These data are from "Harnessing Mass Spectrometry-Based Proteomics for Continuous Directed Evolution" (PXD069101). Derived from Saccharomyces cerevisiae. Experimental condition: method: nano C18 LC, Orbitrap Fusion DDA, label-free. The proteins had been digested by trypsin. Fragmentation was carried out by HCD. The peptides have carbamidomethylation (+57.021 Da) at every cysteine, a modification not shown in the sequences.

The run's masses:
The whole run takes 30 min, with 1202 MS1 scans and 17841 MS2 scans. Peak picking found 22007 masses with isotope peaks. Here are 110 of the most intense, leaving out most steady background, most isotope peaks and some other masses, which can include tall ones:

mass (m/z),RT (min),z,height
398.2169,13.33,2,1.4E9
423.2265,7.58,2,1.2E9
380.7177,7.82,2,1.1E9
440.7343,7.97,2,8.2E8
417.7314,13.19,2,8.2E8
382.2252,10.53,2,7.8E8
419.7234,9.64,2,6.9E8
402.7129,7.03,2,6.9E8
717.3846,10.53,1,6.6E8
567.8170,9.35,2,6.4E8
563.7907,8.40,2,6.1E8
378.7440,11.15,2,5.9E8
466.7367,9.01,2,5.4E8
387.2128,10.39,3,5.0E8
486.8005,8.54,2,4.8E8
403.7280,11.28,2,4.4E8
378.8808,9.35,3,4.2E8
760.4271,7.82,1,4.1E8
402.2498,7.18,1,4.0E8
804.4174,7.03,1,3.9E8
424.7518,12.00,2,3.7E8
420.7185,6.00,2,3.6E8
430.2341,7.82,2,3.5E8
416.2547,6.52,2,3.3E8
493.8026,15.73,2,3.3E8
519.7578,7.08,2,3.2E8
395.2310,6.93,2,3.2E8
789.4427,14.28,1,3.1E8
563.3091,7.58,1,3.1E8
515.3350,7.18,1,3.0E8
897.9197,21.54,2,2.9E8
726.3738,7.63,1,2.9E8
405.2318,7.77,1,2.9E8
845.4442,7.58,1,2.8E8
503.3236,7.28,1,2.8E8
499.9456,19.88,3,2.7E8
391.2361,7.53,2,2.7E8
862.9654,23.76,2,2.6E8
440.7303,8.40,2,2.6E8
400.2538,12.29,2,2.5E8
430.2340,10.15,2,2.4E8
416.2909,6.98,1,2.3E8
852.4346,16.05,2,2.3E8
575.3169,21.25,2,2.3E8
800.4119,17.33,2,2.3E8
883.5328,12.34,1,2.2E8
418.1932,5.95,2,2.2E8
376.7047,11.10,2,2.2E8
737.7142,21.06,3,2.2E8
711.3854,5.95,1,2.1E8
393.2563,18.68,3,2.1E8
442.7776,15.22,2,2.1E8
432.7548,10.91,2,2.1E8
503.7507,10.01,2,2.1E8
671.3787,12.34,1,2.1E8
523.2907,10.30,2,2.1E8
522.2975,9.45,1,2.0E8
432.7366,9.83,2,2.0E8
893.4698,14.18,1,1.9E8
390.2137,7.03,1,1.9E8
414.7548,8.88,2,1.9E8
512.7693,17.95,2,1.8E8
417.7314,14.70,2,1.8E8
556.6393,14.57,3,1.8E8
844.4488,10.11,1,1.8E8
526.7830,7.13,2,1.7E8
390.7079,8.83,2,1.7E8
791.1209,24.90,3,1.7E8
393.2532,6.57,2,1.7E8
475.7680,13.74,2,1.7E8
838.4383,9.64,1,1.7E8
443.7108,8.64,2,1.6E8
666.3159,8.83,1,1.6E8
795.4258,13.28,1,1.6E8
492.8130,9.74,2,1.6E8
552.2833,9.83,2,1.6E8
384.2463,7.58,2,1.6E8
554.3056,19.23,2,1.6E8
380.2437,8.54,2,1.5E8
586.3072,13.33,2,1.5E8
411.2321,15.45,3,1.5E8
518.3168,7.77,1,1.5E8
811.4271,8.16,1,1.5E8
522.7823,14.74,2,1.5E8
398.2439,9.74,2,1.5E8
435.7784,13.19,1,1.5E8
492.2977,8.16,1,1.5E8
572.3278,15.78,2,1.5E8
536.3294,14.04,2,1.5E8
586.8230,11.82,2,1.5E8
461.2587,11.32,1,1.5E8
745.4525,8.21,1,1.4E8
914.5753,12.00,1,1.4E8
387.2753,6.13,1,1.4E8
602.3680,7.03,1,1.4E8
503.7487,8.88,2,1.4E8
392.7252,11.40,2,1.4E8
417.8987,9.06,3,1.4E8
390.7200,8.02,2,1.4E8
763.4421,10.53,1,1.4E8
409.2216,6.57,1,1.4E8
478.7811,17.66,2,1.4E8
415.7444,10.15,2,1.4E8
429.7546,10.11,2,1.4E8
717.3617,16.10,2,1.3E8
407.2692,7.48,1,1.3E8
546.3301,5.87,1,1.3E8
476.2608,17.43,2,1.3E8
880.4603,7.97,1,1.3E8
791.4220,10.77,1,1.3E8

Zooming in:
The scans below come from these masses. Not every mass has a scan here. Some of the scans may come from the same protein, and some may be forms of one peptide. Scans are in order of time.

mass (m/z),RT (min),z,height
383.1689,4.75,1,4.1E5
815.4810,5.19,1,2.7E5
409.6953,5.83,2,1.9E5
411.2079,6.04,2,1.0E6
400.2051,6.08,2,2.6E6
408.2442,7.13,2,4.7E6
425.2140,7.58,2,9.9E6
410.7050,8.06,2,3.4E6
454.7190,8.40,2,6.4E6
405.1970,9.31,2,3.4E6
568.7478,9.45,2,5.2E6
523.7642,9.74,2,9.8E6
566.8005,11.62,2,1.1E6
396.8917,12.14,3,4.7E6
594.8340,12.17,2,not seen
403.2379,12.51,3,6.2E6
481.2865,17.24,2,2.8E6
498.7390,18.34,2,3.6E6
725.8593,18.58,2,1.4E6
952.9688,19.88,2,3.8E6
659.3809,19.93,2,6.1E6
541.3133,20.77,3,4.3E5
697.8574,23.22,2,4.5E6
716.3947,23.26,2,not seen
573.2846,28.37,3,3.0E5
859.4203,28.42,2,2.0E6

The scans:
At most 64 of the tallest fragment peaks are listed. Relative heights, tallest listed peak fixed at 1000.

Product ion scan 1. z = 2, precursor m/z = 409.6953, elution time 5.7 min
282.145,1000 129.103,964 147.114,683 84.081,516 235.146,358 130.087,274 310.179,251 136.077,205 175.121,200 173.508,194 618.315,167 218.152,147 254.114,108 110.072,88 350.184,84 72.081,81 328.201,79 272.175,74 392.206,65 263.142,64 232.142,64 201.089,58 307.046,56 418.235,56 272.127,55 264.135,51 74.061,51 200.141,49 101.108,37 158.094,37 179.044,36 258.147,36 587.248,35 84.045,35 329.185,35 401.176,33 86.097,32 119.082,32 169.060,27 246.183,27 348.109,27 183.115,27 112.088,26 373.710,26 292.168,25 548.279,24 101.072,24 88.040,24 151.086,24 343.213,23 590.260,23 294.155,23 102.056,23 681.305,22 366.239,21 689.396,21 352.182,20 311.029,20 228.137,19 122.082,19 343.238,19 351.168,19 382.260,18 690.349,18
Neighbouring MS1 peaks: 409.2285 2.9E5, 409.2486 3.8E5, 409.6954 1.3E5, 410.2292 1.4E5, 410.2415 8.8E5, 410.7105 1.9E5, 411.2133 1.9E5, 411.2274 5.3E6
Annotation: 175.12 -> y1 | 232.14 -> y2 | 158.09 -> y1-NH3 | 587.25 -> b5 | 84.05 -> imm. E-H2O | 401.18 -> precursor-NH3++ | 112.09 -> imm. R-NH3 | 88.04 -> imm. D | 102.06 -> imm. E
Proposed peptides:
* RADEDGR (0.75)
Source protein: Nucleoporin NIC96 (NIC96, P34077), if the peptide is right

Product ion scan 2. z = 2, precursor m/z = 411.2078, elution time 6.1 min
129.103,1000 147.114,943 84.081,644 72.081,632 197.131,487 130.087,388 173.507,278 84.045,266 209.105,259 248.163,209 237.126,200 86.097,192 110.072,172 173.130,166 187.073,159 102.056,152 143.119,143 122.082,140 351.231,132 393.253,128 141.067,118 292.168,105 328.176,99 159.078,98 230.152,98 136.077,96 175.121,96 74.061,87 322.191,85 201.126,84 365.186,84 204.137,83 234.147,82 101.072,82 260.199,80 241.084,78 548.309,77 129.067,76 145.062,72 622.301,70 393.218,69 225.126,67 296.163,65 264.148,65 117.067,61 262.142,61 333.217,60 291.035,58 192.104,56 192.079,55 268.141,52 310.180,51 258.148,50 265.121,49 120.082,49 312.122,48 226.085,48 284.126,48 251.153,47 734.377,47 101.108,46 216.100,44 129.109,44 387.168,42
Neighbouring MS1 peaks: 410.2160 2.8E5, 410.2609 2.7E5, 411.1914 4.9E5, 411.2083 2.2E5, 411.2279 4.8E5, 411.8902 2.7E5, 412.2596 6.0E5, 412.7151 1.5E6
Annotation: 129.10 -> y1-H2O | 147.11 -> y1 | 84.08 -> imm. K-NH3 | 72.08 -> imm. V | 130.09 -> y1-NH3 | 84.05 -> imm. E-H2O | 102.06 -> imm. E | 234.15 -> y2 | 101.07 -> imm. Q | 548.31 -> y5 | 145.06 -> b2 | 117.07 -> a2 | 333.22 -> y3 | 734.38 -> y7 | 101.11 -> imm. K
Proposed peptides:
* SGESQVSK (0.99)
Source protein: Arginine--tRNA ligase, cytoplasmic (YDR341C, Q05506) (or a close relative)

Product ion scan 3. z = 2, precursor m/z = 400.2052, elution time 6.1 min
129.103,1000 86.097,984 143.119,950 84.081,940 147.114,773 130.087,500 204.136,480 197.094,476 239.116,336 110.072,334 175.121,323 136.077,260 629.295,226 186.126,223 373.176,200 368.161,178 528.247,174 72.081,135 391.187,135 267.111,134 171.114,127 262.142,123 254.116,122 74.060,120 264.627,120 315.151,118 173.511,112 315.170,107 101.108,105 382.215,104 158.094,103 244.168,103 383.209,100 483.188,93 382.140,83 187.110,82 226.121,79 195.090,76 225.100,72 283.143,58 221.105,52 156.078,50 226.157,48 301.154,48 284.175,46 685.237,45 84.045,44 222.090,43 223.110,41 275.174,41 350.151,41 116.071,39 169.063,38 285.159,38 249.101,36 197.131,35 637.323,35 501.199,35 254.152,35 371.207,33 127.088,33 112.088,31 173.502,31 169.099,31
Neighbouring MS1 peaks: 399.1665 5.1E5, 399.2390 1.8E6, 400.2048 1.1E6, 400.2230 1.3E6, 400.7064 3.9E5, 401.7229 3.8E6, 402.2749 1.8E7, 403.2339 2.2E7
Annotation: 129.10 -> y1-H2O | 86.10 -> imm. L/I | 143.12 -> a2 | 84.08 -> imm. K-NH3 | 147.11 -> y1 | 130.09 -> y1-NH3 | 239.12 -> TH internal | 110.07 -> imm. H | 629.30 -> y5 | 373.18 -> y3-H2O | 368.16 -> THE internal | 528.25 -> y4 | 391.19 -> y3 | 267.11 -> HE internal | 171.11 -> b2 | 262.14 -> y2 | 74.06 -> imm. T | 264.63 -> y4++ | 315.15 -> y5++ | 101.11 -> imm. K | 244.17 -> a3 | 483.19 -> THED internal | 382.14 -> HED internal | 221.11 -> TH-H2O internal | 84.05 -> imm. E-H2O | 350.15 -> THE-H2O internal | 249.10 -> HE-H2O internal | 254.15 -> b3-H2O
Proposed peptides:
* GLTHEDK (0.99)
Source protein: Arginine--tRNA ligase, cytoplasmic (YDR341C, Q05506)

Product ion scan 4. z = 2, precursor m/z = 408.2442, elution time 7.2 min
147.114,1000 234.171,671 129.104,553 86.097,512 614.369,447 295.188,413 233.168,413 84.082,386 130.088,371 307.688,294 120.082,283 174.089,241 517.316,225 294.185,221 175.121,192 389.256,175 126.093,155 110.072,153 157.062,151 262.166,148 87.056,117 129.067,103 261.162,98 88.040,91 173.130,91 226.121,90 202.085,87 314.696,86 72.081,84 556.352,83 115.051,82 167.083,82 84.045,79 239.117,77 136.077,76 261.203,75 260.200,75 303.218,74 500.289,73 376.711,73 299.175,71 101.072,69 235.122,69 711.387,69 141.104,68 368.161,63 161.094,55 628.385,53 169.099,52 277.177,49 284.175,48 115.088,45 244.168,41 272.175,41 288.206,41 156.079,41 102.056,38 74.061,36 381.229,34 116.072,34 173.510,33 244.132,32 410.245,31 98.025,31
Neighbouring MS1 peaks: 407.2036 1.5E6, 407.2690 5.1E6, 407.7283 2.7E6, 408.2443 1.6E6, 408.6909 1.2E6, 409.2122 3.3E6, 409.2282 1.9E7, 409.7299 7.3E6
Annotation: 147.11 -> y1 | 129.10 -> y1-H2O | 86.10 -> imm. L/I | 84.08 -> imm. K-NH3 | 130.09 -> y1-NH3 | 87.06 -> imm. N | 226.12 -> b2-NH3 | 84.05 -> imm. Q-NH3 | 260.20 -> y2 | 101.07 -> imm. Q
Proposed peptides:
* KNQGQIK (0.75)
Source protein: Uncharacterized protein YFR016C (YFR016C, P43597), if the peptide is right

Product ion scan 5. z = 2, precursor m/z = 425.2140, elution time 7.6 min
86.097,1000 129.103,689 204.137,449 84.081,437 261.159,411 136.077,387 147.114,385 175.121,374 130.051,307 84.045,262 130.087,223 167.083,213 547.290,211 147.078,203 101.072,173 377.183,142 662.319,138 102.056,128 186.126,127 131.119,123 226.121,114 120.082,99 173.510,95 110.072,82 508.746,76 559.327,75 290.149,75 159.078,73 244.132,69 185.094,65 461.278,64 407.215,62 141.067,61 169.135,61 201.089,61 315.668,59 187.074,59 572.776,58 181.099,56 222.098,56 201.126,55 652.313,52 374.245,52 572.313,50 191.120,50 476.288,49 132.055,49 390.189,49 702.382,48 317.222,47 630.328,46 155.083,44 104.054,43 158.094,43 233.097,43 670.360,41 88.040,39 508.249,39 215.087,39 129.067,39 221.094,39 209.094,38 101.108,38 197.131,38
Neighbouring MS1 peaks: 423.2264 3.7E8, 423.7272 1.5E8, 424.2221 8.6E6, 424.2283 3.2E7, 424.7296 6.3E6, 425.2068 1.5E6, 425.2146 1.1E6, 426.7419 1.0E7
Annotation: 86.10 -> imm. L/I | 129.10 -> y1-H2O | 84.08 -> imm. K-NH3 | 261.16 -> y2 | 147.11 -> y1 | 84.05 -> imm. E-H2O | 130.09 -> y1-NH3 | 101.07 -> imm. Q | 102.06 -> a1 | 244.13 -> y2-NH3 | 461.28 -> y4 | 374.25 -> y3 | 572.31 -> y5-NH3 | 104.05 -> imm. M | 233.10 -> a2 | 101.11 -> imm. K
Proposed peptides:
* EMQSLNK (0.95)
Source protein: Nuclear segregation protein BFR1 (BFR1, P38934)

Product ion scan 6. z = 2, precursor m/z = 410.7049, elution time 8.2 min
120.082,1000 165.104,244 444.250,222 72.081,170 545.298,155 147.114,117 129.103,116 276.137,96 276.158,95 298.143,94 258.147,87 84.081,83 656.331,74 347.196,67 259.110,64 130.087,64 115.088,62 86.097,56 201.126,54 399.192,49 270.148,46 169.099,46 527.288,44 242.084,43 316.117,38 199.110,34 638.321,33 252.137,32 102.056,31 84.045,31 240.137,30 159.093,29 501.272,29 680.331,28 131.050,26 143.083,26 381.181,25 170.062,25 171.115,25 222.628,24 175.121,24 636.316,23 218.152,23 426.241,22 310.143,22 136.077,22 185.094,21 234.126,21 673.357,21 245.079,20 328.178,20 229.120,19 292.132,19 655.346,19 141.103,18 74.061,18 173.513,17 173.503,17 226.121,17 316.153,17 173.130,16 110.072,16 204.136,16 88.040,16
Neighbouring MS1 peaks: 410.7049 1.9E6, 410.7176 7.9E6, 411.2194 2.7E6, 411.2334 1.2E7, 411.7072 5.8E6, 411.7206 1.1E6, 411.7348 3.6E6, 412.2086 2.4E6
Annotation: no assignments
Proposed peptides: unidentified

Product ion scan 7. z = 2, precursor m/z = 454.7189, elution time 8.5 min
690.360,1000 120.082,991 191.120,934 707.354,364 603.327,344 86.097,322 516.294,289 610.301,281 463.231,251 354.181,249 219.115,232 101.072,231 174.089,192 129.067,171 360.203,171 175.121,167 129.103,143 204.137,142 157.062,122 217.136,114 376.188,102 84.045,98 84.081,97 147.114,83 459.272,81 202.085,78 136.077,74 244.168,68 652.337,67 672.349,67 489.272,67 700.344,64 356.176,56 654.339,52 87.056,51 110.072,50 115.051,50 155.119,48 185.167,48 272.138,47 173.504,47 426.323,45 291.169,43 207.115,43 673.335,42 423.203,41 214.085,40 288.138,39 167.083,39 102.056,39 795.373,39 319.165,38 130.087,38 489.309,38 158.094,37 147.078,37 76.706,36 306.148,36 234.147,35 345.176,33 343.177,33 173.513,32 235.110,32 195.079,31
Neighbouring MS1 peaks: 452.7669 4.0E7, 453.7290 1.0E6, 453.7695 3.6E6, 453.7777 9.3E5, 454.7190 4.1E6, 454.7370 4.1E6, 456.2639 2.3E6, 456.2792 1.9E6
Annotation: 120.08 -> imm. F | 707.35 -> y6 | 610.30 -> y5 | 463.23 -> y4 | 354.18 -> y6++ | 174.09 -> a2 | 175.12 -> y1 | 202.09 -> b2 | 87.06 -> a1 | 158.09 -> y1-NH3 | 345.18 -> y6-H2O++
Proposed peptides:
* NSPFSNSR (0.98)
Source protein: D-3-phosphoglycerate dehydrogenase 2 (SER33, P40510) (or a close relative)

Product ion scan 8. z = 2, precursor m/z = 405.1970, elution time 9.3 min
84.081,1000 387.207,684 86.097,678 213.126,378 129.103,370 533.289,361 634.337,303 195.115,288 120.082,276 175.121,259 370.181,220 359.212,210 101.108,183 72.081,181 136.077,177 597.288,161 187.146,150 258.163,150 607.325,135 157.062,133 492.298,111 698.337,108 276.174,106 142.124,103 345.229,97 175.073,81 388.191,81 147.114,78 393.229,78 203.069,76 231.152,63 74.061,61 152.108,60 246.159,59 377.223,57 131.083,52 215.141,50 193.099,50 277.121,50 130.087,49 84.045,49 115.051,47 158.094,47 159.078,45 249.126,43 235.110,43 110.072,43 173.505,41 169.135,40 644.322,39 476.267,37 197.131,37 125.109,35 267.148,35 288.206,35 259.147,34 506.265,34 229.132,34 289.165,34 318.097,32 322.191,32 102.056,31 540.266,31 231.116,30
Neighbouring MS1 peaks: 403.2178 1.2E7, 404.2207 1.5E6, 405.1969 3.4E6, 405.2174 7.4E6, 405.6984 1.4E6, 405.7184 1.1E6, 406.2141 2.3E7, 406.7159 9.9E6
Annotation: 120.08 -> imm. F | 175.12 -> y1 | 72.08 -> imm. V | 607.33 -> y5 | 492.30 -> y4 | 345.23 -> y3 | 175.07 -> a2 | 203.07 -> b2 | 246.16 -> y2 | 158.09 -> y1-NH3 | 229.13 -> y2-NH3 | 318.10 -> b3
Proposed peptides:
* SDDFVAR (0.99)
Source protein: Broad-specificity phosphatase YOR283W (YOR283W, Q12040)

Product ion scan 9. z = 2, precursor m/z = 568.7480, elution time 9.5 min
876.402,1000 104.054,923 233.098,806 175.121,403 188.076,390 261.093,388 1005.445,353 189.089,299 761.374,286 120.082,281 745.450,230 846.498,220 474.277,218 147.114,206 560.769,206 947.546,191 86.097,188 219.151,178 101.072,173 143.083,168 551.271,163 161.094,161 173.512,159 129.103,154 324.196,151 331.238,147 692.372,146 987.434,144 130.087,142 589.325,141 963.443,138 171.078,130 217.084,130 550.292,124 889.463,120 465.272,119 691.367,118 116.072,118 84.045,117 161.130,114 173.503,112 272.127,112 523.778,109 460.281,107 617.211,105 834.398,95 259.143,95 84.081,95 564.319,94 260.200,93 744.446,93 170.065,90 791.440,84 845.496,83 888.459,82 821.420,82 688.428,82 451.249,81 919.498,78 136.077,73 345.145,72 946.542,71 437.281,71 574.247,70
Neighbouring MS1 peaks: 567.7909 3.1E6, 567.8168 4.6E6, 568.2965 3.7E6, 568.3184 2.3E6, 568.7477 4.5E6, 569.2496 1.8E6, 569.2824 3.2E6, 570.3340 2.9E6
Annotation: 876.40 -> y8 | 104.05 -> imm. M | 233.10 -> a2 | 261.09 -> b2 | 1005.45 -> y9 | 761.37 -> y7 | 147.11 -> y1 | 86.10 -> imm. L/I | 129.10 -> y1-H2O | 331.24 -> y3 | 987.43 -> y9-H2O | 130.09 -> y1-NH3 | 589.33 -> y5 | 84.05 -> imm. E-H2O | 460.28 -> y4 | 84.08 -> imm. K-NH3 | 260.20 -> y2
Proposed peptides:
* MEDGDEEALK (0.99)
Source protein: Arginine--tRNA ligase, cytoplasmic (YDR341C, Q05506)

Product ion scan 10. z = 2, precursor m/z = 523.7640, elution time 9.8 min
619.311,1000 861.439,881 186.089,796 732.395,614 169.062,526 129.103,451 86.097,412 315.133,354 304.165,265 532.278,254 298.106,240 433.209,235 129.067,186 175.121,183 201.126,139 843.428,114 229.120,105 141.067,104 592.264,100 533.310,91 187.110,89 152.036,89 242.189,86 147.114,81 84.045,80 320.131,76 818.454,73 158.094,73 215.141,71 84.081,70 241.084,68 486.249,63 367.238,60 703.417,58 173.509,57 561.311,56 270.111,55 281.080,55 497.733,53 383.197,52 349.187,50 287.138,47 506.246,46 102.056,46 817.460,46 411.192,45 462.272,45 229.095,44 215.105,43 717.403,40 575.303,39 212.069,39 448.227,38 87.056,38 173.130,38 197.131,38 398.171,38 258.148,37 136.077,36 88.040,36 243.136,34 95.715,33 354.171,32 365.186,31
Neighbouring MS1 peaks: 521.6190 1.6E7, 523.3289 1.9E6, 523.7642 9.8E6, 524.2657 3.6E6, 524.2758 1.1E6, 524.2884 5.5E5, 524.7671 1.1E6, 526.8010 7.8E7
Annotation: 619.31 -> y5 | 861.44 -> y7 | 186.09 -> b2 | 732.40 -> y6 | 169.06 -> b2-NH3 | 86.10 -> imm. L/I | 315.13 -> b3 | 304.17 -> y2 | 532.28 -> y4 | 298.11 -> b3-NH3 | 433.21 -> y3 | 175.12 -> y1 | 201.13 -> LS internal | 843.43 -> y7-H2O | 229.12 -> VE internal | 187.11 -> SV internal | 84.05 -> imm. E-H2O | 158.09 -> a2 | 215.14 -> EL-CO internal | 486.25 -> y8-H2O++ | 287.14 -> a3 | 102.06 -> imm. E | 411.19 -> b4-NH3 | 173.13 -> LS-CO internal | 243.14 -> EL internal
Proposed peptides:
* GQELSVEER (0.99)
Source protein: Protein BMH1 (BMH1, P29311) (or a close relative)

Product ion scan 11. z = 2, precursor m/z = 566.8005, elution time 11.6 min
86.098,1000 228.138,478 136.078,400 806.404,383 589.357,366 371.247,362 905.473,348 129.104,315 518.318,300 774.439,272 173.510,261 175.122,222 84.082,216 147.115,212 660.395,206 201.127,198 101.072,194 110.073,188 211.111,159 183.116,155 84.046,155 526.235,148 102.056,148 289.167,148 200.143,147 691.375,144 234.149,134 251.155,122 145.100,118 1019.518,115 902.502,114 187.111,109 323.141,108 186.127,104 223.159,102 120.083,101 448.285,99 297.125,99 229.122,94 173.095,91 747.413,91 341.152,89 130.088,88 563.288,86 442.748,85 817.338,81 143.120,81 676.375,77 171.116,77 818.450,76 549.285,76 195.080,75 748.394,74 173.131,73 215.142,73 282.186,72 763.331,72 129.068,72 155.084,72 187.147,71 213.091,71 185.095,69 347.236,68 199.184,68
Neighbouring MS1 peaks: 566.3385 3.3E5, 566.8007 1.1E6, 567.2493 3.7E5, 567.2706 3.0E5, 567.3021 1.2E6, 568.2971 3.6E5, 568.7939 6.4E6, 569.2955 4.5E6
Annotation: 86.10 -> imm. L/I | 228.14 -> b2 | 806.40 -> y7 | 905.47 -> y8 | 129.10 -> y1-H2O | 84.08 -> imm. K-NH3 | 147.12 -> y1 | 211.11 -> b2-NH3 | 84.05 -> imm. E-H2O | 102.06 -> imm. E | 289.17 -> y5++ | 200.14 -> a2 | 691.38 -> y6 | 234.15 -> y2 | 1019.52 -> y9 | 448.29 -> y4 | 130.09 -> y1-NH3 | 347.24 -> y3
Proposed peptides:
* LNVDNETLSK (0.99)
Source protein: Cysteine proteinase 1, mitochondrial (LAP3, Q01532)

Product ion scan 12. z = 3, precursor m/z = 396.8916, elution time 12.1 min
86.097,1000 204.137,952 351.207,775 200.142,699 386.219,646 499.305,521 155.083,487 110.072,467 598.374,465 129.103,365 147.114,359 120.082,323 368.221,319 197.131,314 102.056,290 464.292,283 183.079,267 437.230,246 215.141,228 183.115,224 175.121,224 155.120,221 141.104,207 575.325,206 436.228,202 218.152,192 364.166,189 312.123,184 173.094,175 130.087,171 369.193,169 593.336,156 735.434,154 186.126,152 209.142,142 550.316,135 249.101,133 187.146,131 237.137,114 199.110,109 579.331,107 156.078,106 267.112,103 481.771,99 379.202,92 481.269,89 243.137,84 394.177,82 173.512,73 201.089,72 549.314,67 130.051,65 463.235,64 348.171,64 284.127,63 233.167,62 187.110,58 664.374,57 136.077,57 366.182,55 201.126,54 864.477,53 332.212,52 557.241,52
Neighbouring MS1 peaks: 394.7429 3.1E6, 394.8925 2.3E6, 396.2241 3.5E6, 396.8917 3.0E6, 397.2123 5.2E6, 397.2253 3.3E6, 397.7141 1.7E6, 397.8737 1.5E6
Annotation: 86.10 -> imm. L/I | 200.14 -> a2 | 386.22 -> y3 | 499.31 -> y4 | 110.07 -> imm. H | 598.37 -> y5 | 368.22 -> y6++ | 102.06 -> imm. E | 175.12 -> y1 | 436.23 -> b4-H2O | 364.17 -> PEH internal | 369.19 -> y3-NH3 | 735.43 -> y6 | 481.77 -> y8++ iso1 | 481.27 -> y8++ | 463.24 -> PEHV internal | 348.17 -> EHV-H2O internal | 366.18 -> EHV internal | 864.48 -> y7
Proposed peptides:
* NLPEHVLPNR (0.99)
Source protein: Malate synthase 2 (DAL7, P21826)

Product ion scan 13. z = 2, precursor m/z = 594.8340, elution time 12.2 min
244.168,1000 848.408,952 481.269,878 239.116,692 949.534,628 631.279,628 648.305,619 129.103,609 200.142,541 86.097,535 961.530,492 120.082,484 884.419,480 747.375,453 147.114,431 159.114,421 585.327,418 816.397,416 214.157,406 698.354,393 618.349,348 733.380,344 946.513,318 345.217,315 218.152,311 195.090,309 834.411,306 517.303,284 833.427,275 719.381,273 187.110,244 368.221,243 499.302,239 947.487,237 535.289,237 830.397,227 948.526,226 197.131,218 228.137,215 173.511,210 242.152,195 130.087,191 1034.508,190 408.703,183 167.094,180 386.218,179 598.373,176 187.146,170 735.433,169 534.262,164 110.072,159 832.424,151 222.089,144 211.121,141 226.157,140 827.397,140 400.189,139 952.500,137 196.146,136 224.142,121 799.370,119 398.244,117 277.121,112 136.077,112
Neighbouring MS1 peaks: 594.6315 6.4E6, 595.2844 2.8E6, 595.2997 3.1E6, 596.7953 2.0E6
Same neutral mass as scan 12, at another charge and at about the same time. The peaks in common include that scan's y3, y4, y5, y6, y6++ and y8++.
Annotation: 481.27 -> y8++ | 200.14 -> a2 | 86.10 -> imm. L/I | 961.53 -> y8 | 368.22 -> y6++ | 499.30 -> y4 | 228.14 -> b2 | 386.22 -> y3 | 598.37 -> y5 | 735.43 -> y6 | 110.07 -> imm. H
Proposed peptides:
* NLPEHVLPNR (0.99)
Source protein: Malate synthase 2 (DAL7, P21826)

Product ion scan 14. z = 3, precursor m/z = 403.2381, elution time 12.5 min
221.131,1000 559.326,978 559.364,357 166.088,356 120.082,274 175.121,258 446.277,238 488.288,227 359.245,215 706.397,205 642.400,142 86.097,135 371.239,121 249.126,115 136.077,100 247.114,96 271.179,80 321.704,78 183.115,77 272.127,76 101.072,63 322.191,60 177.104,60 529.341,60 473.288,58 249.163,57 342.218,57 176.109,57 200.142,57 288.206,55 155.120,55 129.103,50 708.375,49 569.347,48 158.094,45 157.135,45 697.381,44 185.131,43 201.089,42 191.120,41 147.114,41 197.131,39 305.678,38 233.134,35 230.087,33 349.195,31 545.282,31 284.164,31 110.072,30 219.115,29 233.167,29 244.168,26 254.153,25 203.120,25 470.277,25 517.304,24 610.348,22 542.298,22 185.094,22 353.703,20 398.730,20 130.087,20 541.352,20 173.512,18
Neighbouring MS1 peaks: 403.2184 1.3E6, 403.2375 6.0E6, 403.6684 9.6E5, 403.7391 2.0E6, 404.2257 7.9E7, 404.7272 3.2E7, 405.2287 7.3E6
Annotation: 175.12 -> y1 | 359.25 -> y3 | 86.10 -> imm. L/I | 271.18 -> a3 | 473.29 -> y5 | 342.22 -> y3-NH3 | 200.14 -> a2 | 288.21 -> y2 | 158.09 -> y1-NH3 | 697.38 -> y7 | 305.68 -> y6++ | 349.20 -> y7++ | 110.07 -> imm. H | 517.30 -> b11++ | 610.35 -> y6 | 398.73 -> y8++
Proposed peptides:
* NLALVSHGGAIR (0.99)
Source protein: Broad-specificity phosphatase YOR283W (YOR283W, Q12040)

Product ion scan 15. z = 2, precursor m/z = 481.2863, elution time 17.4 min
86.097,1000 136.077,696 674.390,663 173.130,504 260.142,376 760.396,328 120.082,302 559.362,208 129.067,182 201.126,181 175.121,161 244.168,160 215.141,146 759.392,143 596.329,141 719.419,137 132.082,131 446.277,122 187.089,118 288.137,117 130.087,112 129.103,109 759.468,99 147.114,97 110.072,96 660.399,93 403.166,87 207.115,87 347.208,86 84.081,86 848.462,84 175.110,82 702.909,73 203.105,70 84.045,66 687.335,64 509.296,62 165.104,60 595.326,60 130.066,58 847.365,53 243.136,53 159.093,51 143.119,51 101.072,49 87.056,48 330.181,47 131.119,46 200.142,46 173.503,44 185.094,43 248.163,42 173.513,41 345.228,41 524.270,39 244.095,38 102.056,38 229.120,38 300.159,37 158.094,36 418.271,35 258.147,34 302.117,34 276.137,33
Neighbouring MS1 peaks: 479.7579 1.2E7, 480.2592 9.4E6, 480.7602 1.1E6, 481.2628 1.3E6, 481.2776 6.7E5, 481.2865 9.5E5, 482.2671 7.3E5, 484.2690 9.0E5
Annotation: 86.10 -> imm. L/I | 130.09 -> y1-NH3 | 129.10 -> y1-H2O | 759.47 -> y7 | 147.11 -> y1 | 660.40 -> y6 | 84.08 -> imm. K-NH3 | 175.11 -> a2 | 203.11 -> b2 | 185.09 -> b2-H2O | 248.16 -> y2
Proposed peptides:
* TTVADILTK (0.98)
Source protein: Malate synthase 2 (DAL7, P21826)

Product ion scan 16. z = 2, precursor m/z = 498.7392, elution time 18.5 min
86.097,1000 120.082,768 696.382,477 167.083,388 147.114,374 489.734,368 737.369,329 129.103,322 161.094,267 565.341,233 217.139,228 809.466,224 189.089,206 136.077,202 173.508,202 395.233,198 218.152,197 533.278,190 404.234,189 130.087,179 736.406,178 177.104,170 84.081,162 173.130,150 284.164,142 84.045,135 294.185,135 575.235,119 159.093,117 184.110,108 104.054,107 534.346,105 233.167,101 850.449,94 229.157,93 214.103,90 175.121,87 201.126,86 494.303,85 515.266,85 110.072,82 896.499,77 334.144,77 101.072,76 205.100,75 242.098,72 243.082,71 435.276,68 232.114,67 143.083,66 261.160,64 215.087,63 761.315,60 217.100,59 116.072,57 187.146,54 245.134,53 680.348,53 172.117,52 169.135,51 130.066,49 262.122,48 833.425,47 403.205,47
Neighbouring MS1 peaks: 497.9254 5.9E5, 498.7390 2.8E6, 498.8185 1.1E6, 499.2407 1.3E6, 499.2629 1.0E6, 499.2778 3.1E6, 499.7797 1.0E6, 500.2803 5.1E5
Annotation: 120.08 -> imm. F | 147.11 -> y1 | 489.73 -> precursor-H2O++ | 737.37 -> y6 | 129.10 -> y1-H2O | 218.15 -> y2 | 533.28 -> y4 | 404.23 -> y3 | 130.09 -> y1-NH3 | 84.08 -> imm. K-NH3 | 84.05 -> imm. E-H2O | 575.24 -> b5-H2O | 159.09 -> imm. W | 104.05 -> imm. M | 201.13 -> y2-NH3 | 515.27 -> y4-H2O | 334.14 -> GFE internal | 101.07 -> a1 | 242.10 -> b2-H2O | 243.08 -> b2-NH3 | 232.11 -> a2 | 761.32 -> b6-H2O | 680.35 -> y5
Proposed peptides:
* QMGFEWAK (0.99)
Source protein: Arginine--tRNA ligase, cytoplasmic (YDR341C, Q05506)

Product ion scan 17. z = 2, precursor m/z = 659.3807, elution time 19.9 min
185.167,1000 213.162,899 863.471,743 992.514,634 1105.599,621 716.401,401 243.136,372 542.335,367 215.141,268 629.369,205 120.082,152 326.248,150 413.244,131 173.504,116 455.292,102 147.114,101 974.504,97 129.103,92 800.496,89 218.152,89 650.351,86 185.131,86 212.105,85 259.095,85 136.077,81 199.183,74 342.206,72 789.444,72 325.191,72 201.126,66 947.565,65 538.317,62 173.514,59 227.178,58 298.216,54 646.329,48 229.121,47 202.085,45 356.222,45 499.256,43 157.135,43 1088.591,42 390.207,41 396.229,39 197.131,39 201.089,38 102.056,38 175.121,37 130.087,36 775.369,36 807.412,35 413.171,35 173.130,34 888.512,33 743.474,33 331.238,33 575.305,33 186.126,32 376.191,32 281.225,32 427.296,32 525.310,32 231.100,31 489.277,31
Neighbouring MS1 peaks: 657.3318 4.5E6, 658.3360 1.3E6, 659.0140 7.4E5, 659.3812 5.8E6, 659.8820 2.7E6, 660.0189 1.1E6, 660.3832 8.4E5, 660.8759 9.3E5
Annotation: 185.17 -> a2 | 213.16 -> b2 | 863.47 -> y8 | 992.51 -> y9 | 1105.60 -> y10 | 716.40 -> y7 | 243.14 -> IE internal | 542.34 -> y5 | 215.14 -> IE-CO internal | 629.37 -> y6 | 120.08 -> imm. F | 326.25 -> b3 | 455.29 -> b4 | 147.11 -> y1 | 974.50 -> y9-H2O | 129.10 -> y1-H2O | 218.15 -> y2 | 185.13 -> IA internal | 212.11 -> PN internal | 199.18 -> II-CO internal | 325.19 -> PNI internal | 201.13 -> y2-NH3 | 227.18 -> II internal | 356.22 -> IIE internal | 157.14 -> IA-CO internal | 390.21 -> IEF internal | 396.23 -> PNIA internal | 102.06 -> imm. E | 130.09 -> y1-NH3 | 331.24 -> y3 | 427.30 -> a4 | 525.31 -> y5-NH3
Proposed peptides:
* VIIEFSSPNIAK (0.99)
Source protein: Arginine--tRNA ligase, cytoplasmic (YDR341C, Q05506)

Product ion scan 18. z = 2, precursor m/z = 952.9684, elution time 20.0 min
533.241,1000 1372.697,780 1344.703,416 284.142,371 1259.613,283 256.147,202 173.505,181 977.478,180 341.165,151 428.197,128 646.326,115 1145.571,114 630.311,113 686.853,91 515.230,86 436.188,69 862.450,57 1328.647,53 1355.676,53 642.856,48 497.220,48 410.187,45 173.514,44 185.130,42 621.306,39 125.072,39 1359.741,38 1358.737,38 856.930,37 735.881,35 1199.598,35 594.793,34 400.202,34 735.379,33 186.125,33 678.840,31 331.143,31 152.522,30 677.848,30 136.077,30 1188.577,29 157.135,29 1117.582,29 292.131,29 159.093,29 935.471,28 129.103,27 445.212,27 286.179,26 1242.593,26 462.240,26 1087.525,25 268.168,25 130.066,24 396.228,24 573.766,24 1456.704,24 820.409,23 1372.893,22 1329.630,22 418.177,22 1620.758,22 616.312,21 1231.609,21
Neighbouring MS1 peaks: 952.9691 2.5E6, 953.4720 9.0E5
Annotation: 533.24 -> y5 | 1372.70 -> b12 | 1344.70 -> a12 | 284.14 -> PW internal | 1259.61 -> b11 | 256.15 -> PW-CO internal | 977.48 -> b8 | 341.17 -> PWG internal | 428.20 -> PWGS internal | 646.33 -> y6 | 1145.57 -> b10 | 630.31 -> b11++ | 686.85 -> b12++ | 515.23 -> y5-H2O | 436.19 -> y4 | 862.45 -> b7 | 1328.65 -> y12 | 1355.68 -> b12-NH3 | 185.13 -> b2 | 621.31 -> b11-H2O++ | 856.93 -> b15++ | 735.88 -> b13++ iso1 | 1199.60 -> y11 | 735.38 -> b13++ | 331.14 -> WGS internal | 677.85 -> b12-H2O++ | 136.08 -> imm. Y | 157.14 -> a2 | 1117.58 -> a10 | 292.13 -> YQ internal | 159.09 -> imm. W | 286.18 -> b3 | 1242.59 -> b11-NH3 | 268.17 -> b3-H2O | 396.23 -> PANL internal | 1456.70 -> y13 | 418.18 -> y4-H2O
Proposed peptides:
* IATYQERDPANLPWGSS (0.99)
Source protein: Glyceraldehyde-3-phosphate dehydrogenase 3 (TDH3, P00359)

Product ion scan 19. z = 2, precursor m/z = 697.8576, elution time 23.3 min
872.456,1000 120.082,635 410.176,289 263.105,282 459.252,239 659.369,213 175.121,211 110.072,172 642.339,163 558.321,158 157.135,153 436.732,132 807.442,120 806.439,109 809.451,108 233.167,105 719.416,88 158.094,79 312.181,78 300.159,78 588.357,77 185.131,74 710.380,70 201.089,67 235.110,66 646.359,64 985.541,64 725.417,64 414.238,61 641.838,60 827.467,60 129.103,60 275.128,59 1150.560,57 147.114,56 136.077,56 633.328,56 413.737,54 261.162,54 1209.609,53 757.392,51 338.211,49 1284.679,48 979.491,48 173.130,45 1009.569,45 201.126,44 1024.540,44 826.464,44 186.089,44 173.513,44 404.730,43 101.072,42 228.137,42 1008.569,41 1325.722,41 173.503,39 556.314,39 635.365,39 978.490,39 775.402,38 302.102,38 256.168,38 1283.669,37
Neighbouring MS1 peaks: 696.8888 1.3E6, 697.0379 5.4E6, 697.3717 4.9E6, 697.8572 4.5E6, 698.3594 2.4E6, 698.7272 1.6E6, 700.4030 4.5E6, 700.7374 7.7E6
Annotation: 872.46 -> y7 | 120.08 -> imm. F | 410.18 -> b3 | 263.11 -> b2 | 175.12 -> y1 | 436.73 -> y7++ | 233.17 -> FL-CO internal | 158.09 -> y1-NH3 | 235.11 -> a2 | 646.36 -> y5 | 985.54 -> y8 | 261.16 -> FL internal | 757.39 -> y6-H2O | 101.07 -> imm. Q | 775.40 -> y6
Proposed peptides:
* FDFLPETEQIR (0.99)
Source protein: Malate synthase 2 (DAL7, P21826)

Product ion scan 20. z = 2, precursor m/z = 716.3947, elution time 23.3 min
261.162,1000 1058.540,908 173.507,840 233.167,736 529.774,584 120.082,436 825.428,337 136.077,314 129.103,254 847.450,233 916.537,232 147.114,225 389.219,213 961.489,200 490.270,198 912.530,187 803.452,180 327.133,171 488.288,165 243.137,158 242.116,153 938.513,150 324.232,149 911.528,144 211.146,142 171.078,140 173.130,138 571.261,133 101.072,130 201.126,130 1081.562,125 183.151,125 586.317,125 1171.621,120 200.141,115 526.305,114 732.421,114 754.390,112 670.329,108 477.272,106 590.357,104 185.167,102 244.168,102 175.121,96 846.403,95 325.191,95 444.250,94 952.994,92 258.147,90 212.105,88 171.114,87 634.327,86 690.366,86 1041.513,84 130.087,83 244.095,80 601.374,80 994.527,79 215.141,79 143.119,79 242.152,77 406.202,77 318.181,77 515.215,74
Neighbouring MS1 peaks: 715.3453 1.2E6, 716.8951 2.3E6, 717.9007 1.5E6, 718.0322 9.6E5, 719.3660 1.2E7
Annotation: 261.16 -> b2 | 1058.54 -> y9 | 233.17 -> a2 | 529.77 -> y9++ | 120.08 -> imm. F | 129.10 -> y1-H2O | 847.45 -> y7 | 147.11 -> y1 | 389.22 -> y3 | 961.49 -> y8 | 327.13 -> PND internal | 488.29 -> y4 | 211.15 -> LP internal | 571.26 -> PNDML internal | 101.07 -> imm. Q | 183.15 -> LP-CO internal | 586.32 -> y10++ | 1171.62 -> y10 | 732.42 -> y6 | 670.33 -> PNDMLV internal | 325.19 -> LPN internal | 258.15 -> y2-NH3 | 212.11 -> PN internal | 1041.51 -> y9-NH3 | 130.09 -> y1-NH3 | 601.37 -> y5
Proposed peptides:
* LFLPNDMLVNQK (0.99)
Source protein: Histidinol-phosphatase (HIS2, P38635)

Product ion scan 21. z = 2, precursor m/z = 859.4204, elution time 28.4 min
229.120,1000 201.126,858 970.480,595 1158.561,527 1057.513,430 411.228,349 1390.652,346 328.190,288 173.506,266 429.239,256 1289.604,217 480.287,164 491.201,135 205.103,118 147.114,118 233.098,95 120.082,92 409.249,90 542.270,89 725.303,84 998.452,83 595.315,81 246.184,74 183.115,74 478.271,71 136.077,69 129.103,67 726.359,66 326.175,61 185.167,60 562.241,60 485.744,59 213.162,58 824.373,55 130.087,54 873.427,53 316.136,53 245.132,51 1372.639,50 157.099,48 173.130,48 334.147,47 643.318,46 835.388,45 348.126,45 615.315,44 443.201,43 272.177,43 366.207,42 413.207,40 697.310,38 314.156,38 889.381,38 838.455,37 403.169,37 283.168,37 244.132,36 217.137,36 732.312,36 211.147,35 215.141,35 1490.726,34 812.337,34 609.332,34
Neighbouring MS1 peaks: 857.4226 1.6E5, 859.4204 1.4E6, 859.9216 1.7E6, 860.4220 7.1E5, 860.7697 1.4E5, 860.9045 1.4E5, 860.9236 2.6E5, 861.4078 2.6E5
Annotation: 229.12 -> b2 | 201.13 -> a2 | 970.48 -> y8 | 1158.56 -> y10 | 1057.51 -> y9 | 411.23 -> b4-H2O | 1390.65 -> y12 | 328.19 -> b3 | 429.24 -> b4 | 1289.60 -> y11 | 480.29 -> y4 | 491.20 -> PFMD internal | 205.10 -> TM-CO internal | 147.11 -> y1 | 233.10 -> TM internal | 120.08 -> imm. F | 409.25 -> y3 | 542.27 -> b5-H2O | 725.30 -> PFMDAY internal | 595.32 -> y5 | 246.18 -> y2 | 136.08 -> imm. Y | 129.10 -> y1-H2O | 726.36 -> y6 | 185.17 -> LV-CO internal | 562.24 -> PFMDA internal | 485.74 -> y8++ | 213.16 -> LV internal | 130.09 -> y1-NH3 | 873.43 -> y7 | 316.14 -> TMT-H2O internal | 245.13 -> PF internal | 1372.64 -> y12-H2O | 334.15 -> TMT internal | 643.32 -> b6-H2O | 217.14 -> PF-CO internal
Proposed peptides:
* DLVTMTSPFMDAYVK (0.99)
Source protein: Malate synthase 2 (DAL7, P21826)

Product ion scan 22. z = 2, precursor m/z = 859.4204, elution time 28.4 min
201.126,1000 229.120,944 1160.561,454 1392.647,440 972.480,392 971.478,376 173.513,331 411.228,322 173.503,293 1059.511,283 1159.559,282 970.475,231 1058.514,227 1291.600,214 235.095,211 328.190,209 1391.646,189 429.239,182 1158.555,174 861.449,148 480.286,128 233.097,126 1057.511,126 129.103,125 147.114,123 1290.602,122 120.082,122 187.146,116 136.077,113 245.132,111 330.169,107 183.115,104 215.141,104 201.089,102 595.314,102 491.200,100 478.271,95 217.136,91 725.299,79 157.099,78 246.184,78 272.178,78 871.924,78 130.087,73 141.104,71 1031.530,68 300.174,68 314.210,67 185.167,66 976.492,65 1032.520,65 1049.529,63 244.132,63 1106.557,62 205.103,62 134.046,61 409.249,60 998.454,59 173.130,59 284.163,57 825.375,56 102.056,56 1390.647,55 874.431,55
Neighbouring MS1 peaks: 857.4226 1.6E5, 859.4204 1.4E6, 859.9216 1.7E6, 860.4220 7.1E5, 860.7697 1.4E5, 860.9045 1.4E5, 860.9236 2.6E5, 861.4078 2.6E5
Same precursor as scan 21 and at about the same time. Shared peaks include scan 21's y2, y3, y4, y5, y8, y9, y10 and y12.
Annotation: 201.13 -> a2 | 229.12 -> b2 | 411.23 -> b4-H2O | 970.48 -> y8 | 328.19 -> b3 | 429.24 -> b4 | 1158.56 -> y10 | 480.29 -> y4 | 1057.51 -> y9 | 129.10 -> y1-H2O | 147.11 -> y1 | 120.08 -> imm. F | 136.08 -> imm. Y | 595.31 -> y5 | 491.20 -> PFMD internal | 725.30 -> PFMDAY internal | 246.18 -> y2 | 130.09 -> y1-NH3 | 314.21 -> LVT internal | 409.25 -> y3 | 1390.65 -> y12
Proposed peptides:
* DLVTMTSPFMDAYVK (0.99)
Source protein: Malate synthase 2 (DAL7, P21826)

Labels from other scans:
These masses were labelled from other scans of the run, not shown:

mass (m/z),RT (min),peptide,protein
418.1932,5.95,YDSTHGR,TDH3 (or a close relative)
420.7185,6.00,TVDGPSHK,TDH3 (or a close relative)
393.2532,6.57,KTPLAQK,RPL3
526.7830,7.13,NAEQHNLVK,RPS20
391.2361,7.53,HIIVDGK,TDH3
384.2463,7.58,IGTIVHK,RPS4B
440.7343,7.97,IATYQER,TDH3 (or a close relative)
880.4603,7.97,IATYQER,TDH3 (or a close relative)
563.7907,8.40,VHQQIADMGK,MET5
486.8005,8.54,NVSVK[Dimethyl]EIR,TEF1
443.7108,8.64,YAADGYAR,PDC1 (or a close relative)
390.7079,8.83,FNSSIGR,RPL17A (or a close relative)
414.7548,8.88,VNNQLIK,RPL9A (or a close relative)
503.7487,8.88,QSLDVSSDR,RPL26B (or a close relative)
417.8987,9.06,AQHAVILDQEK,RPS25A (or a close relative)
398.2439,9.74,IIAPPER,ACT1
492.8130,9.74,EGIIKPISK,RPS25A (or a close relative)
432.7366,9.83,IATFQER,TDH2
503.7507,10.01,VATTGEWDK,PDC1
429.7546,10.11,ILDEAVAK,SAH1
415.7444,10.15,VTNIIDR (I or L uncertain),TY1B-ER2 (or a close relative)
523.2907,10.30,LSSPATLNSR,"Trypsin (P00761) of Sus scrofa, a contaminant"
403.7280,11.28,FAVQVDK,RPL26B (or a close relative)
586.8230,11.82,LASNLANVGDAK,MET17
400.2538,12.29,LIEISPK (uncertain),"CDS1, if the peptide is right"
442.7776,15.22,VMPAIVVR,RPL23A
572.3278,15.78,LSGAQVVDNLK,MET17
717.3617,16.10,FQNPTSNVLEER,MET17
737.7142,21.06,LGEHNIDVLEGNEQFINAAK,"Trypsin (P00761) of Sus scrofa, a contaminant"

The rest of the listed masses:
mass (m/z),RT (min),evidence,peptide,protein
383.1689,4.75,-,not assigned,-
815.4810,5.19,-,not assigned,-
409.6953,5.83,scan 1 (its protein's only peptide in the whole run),RADEDGR (uncertain),"NIC96, if the peptide is right (rests on one peptide)"
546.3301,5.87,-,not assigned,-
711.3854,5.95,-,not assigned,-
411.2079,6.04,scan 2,SGESQVSK,YDR341C (or a close relative)
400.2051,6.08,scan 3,GLTHEDK,YDR341C
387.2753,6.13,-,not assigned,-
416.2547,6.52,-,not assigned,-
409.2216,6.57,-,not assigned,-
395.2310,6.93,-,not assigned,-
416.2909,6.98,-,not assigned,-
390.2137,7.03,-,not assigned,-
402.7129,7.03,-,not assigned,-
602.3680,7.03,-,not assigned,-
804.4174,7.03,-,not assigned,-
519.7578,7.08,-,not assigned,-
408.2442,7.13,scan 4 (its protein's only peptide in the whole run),KNQGQIK (uncertain),"YFR016C, if the peptide is right (rests on one peptide)"
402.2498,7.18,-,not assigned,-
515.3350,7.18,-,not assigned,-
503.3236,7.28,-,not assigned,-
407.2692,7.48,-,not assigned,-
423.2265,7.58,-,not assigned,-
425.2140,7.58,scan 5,EMQSLNK,BFR1
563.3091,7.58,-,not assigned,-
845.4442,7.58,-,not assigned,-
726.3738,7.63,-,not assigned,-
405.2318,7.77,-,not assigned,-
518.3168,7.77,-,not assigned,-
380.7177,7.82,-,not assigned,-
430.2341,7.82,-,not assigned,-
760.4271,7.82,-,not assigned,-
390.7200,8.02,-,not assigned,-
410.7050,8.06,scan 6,not assigned,-
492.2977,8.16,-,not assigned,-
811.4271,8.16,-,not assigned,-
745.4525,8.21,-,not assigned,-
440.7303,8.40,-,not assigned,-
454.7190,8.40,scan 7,NSPFSNSR,SER33 (or a close relative)
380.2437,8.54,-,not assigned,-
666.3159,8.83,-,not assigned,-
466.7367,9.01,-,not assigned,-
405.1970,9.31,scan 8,SDDFVAR,YOR283W
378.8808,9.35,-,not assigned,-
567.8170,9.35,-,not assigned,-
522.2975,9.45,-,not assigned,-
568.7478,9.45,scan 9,MEDGDEEALK,YDR341C
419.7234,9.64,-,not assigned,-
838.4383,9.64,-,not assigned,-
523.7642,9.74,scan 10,GQELSVEER,BMH1 (or a close relative)
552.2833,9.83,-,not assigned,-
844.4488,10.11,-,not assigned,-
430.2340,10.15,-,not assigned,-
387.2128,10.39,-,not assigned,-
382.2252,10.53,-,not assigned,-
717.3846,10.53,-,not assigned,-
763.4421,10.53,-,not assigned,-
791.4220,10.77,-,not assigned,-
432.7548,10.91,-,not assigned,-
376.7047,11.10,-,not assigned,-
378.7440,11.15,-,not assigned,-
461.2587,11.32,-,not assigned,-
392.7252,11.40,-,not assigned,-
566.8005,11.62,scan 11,LNVDNETLSK,LAP3
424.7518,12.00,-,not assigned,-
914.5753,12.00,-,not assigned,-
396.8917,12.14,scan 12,NLPEHVLPNR,DAL7
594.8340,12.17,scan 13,NLPEHVLPNR,DAL7
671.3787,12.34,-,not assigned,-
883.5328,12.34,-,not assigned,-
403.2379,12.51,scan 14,NLALVSHGGAIR,YOR283W
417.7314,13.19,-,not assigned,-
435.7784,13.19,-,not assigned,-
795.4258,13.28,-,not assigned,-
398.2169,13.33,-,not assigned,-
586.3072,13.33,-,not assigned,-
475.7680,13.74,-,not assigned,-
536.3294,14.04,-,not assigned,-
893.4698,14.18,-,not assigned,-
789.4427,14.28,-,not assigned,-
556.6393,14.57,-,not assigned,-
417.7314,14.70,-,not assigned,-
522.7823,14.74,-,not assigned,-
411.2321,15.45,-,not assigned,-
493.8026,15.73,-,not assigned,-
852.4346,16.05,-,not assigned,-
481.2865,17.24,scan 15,TTVADILTK,DAL7
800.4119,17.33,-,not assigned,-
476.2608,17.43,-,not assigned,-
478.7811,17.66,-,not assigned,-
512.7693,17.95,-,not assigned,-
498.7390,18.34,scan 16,QMGFEWAK,YDR341C
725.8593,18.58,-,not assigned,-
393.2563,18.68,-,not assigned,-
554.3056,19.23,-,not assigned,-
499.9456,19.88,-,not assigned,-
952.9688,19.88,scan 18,IATYQERDPANLPWGSS,TDH3
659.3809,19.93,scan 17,VIIEFSSPNIAK,YDR341C
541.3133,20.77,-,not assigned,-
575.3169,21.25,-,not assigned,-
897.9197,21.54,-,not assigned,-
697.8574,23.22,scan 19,FDFLPETEQIR,DAL7
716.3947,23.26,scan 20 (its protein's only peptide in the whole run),LFLPNDMLVNQK,HIS2 (rests on one peptide)
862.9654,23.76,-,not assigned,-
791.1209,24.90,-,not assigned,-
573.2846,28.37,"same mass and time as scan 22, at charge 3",DLVTMTSPFMDAYVK,DAL7
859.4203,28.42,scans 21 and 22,DLVTMTSPFMDAYVK,DAL7

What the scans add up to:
- Scans 2, 3, 9, 16 and 17: 5 peptides of Arginine--tRNA ligase, cytoplasmic (YDR341C, Q05506). These scans cover residues 145-156, 255-264, 292-299, 313-319 and 388-395 of its 607 residues. 1 of the peptides could also come from a close relative.
- Scans 8 and 14: 2 peptides of Broad-specificity phosphatase YOR283W (YOR283W, Q12040). These scans cover residues 135-141 and 160-171 of its 230 residues.
- Scans 12, 13, 15, 19, 21 and 22: 4 peptides of Malate synthase 2 (DAL7, P21826). These scans cover residues 26-34, 72-82 and 300-324 of its 554 residues.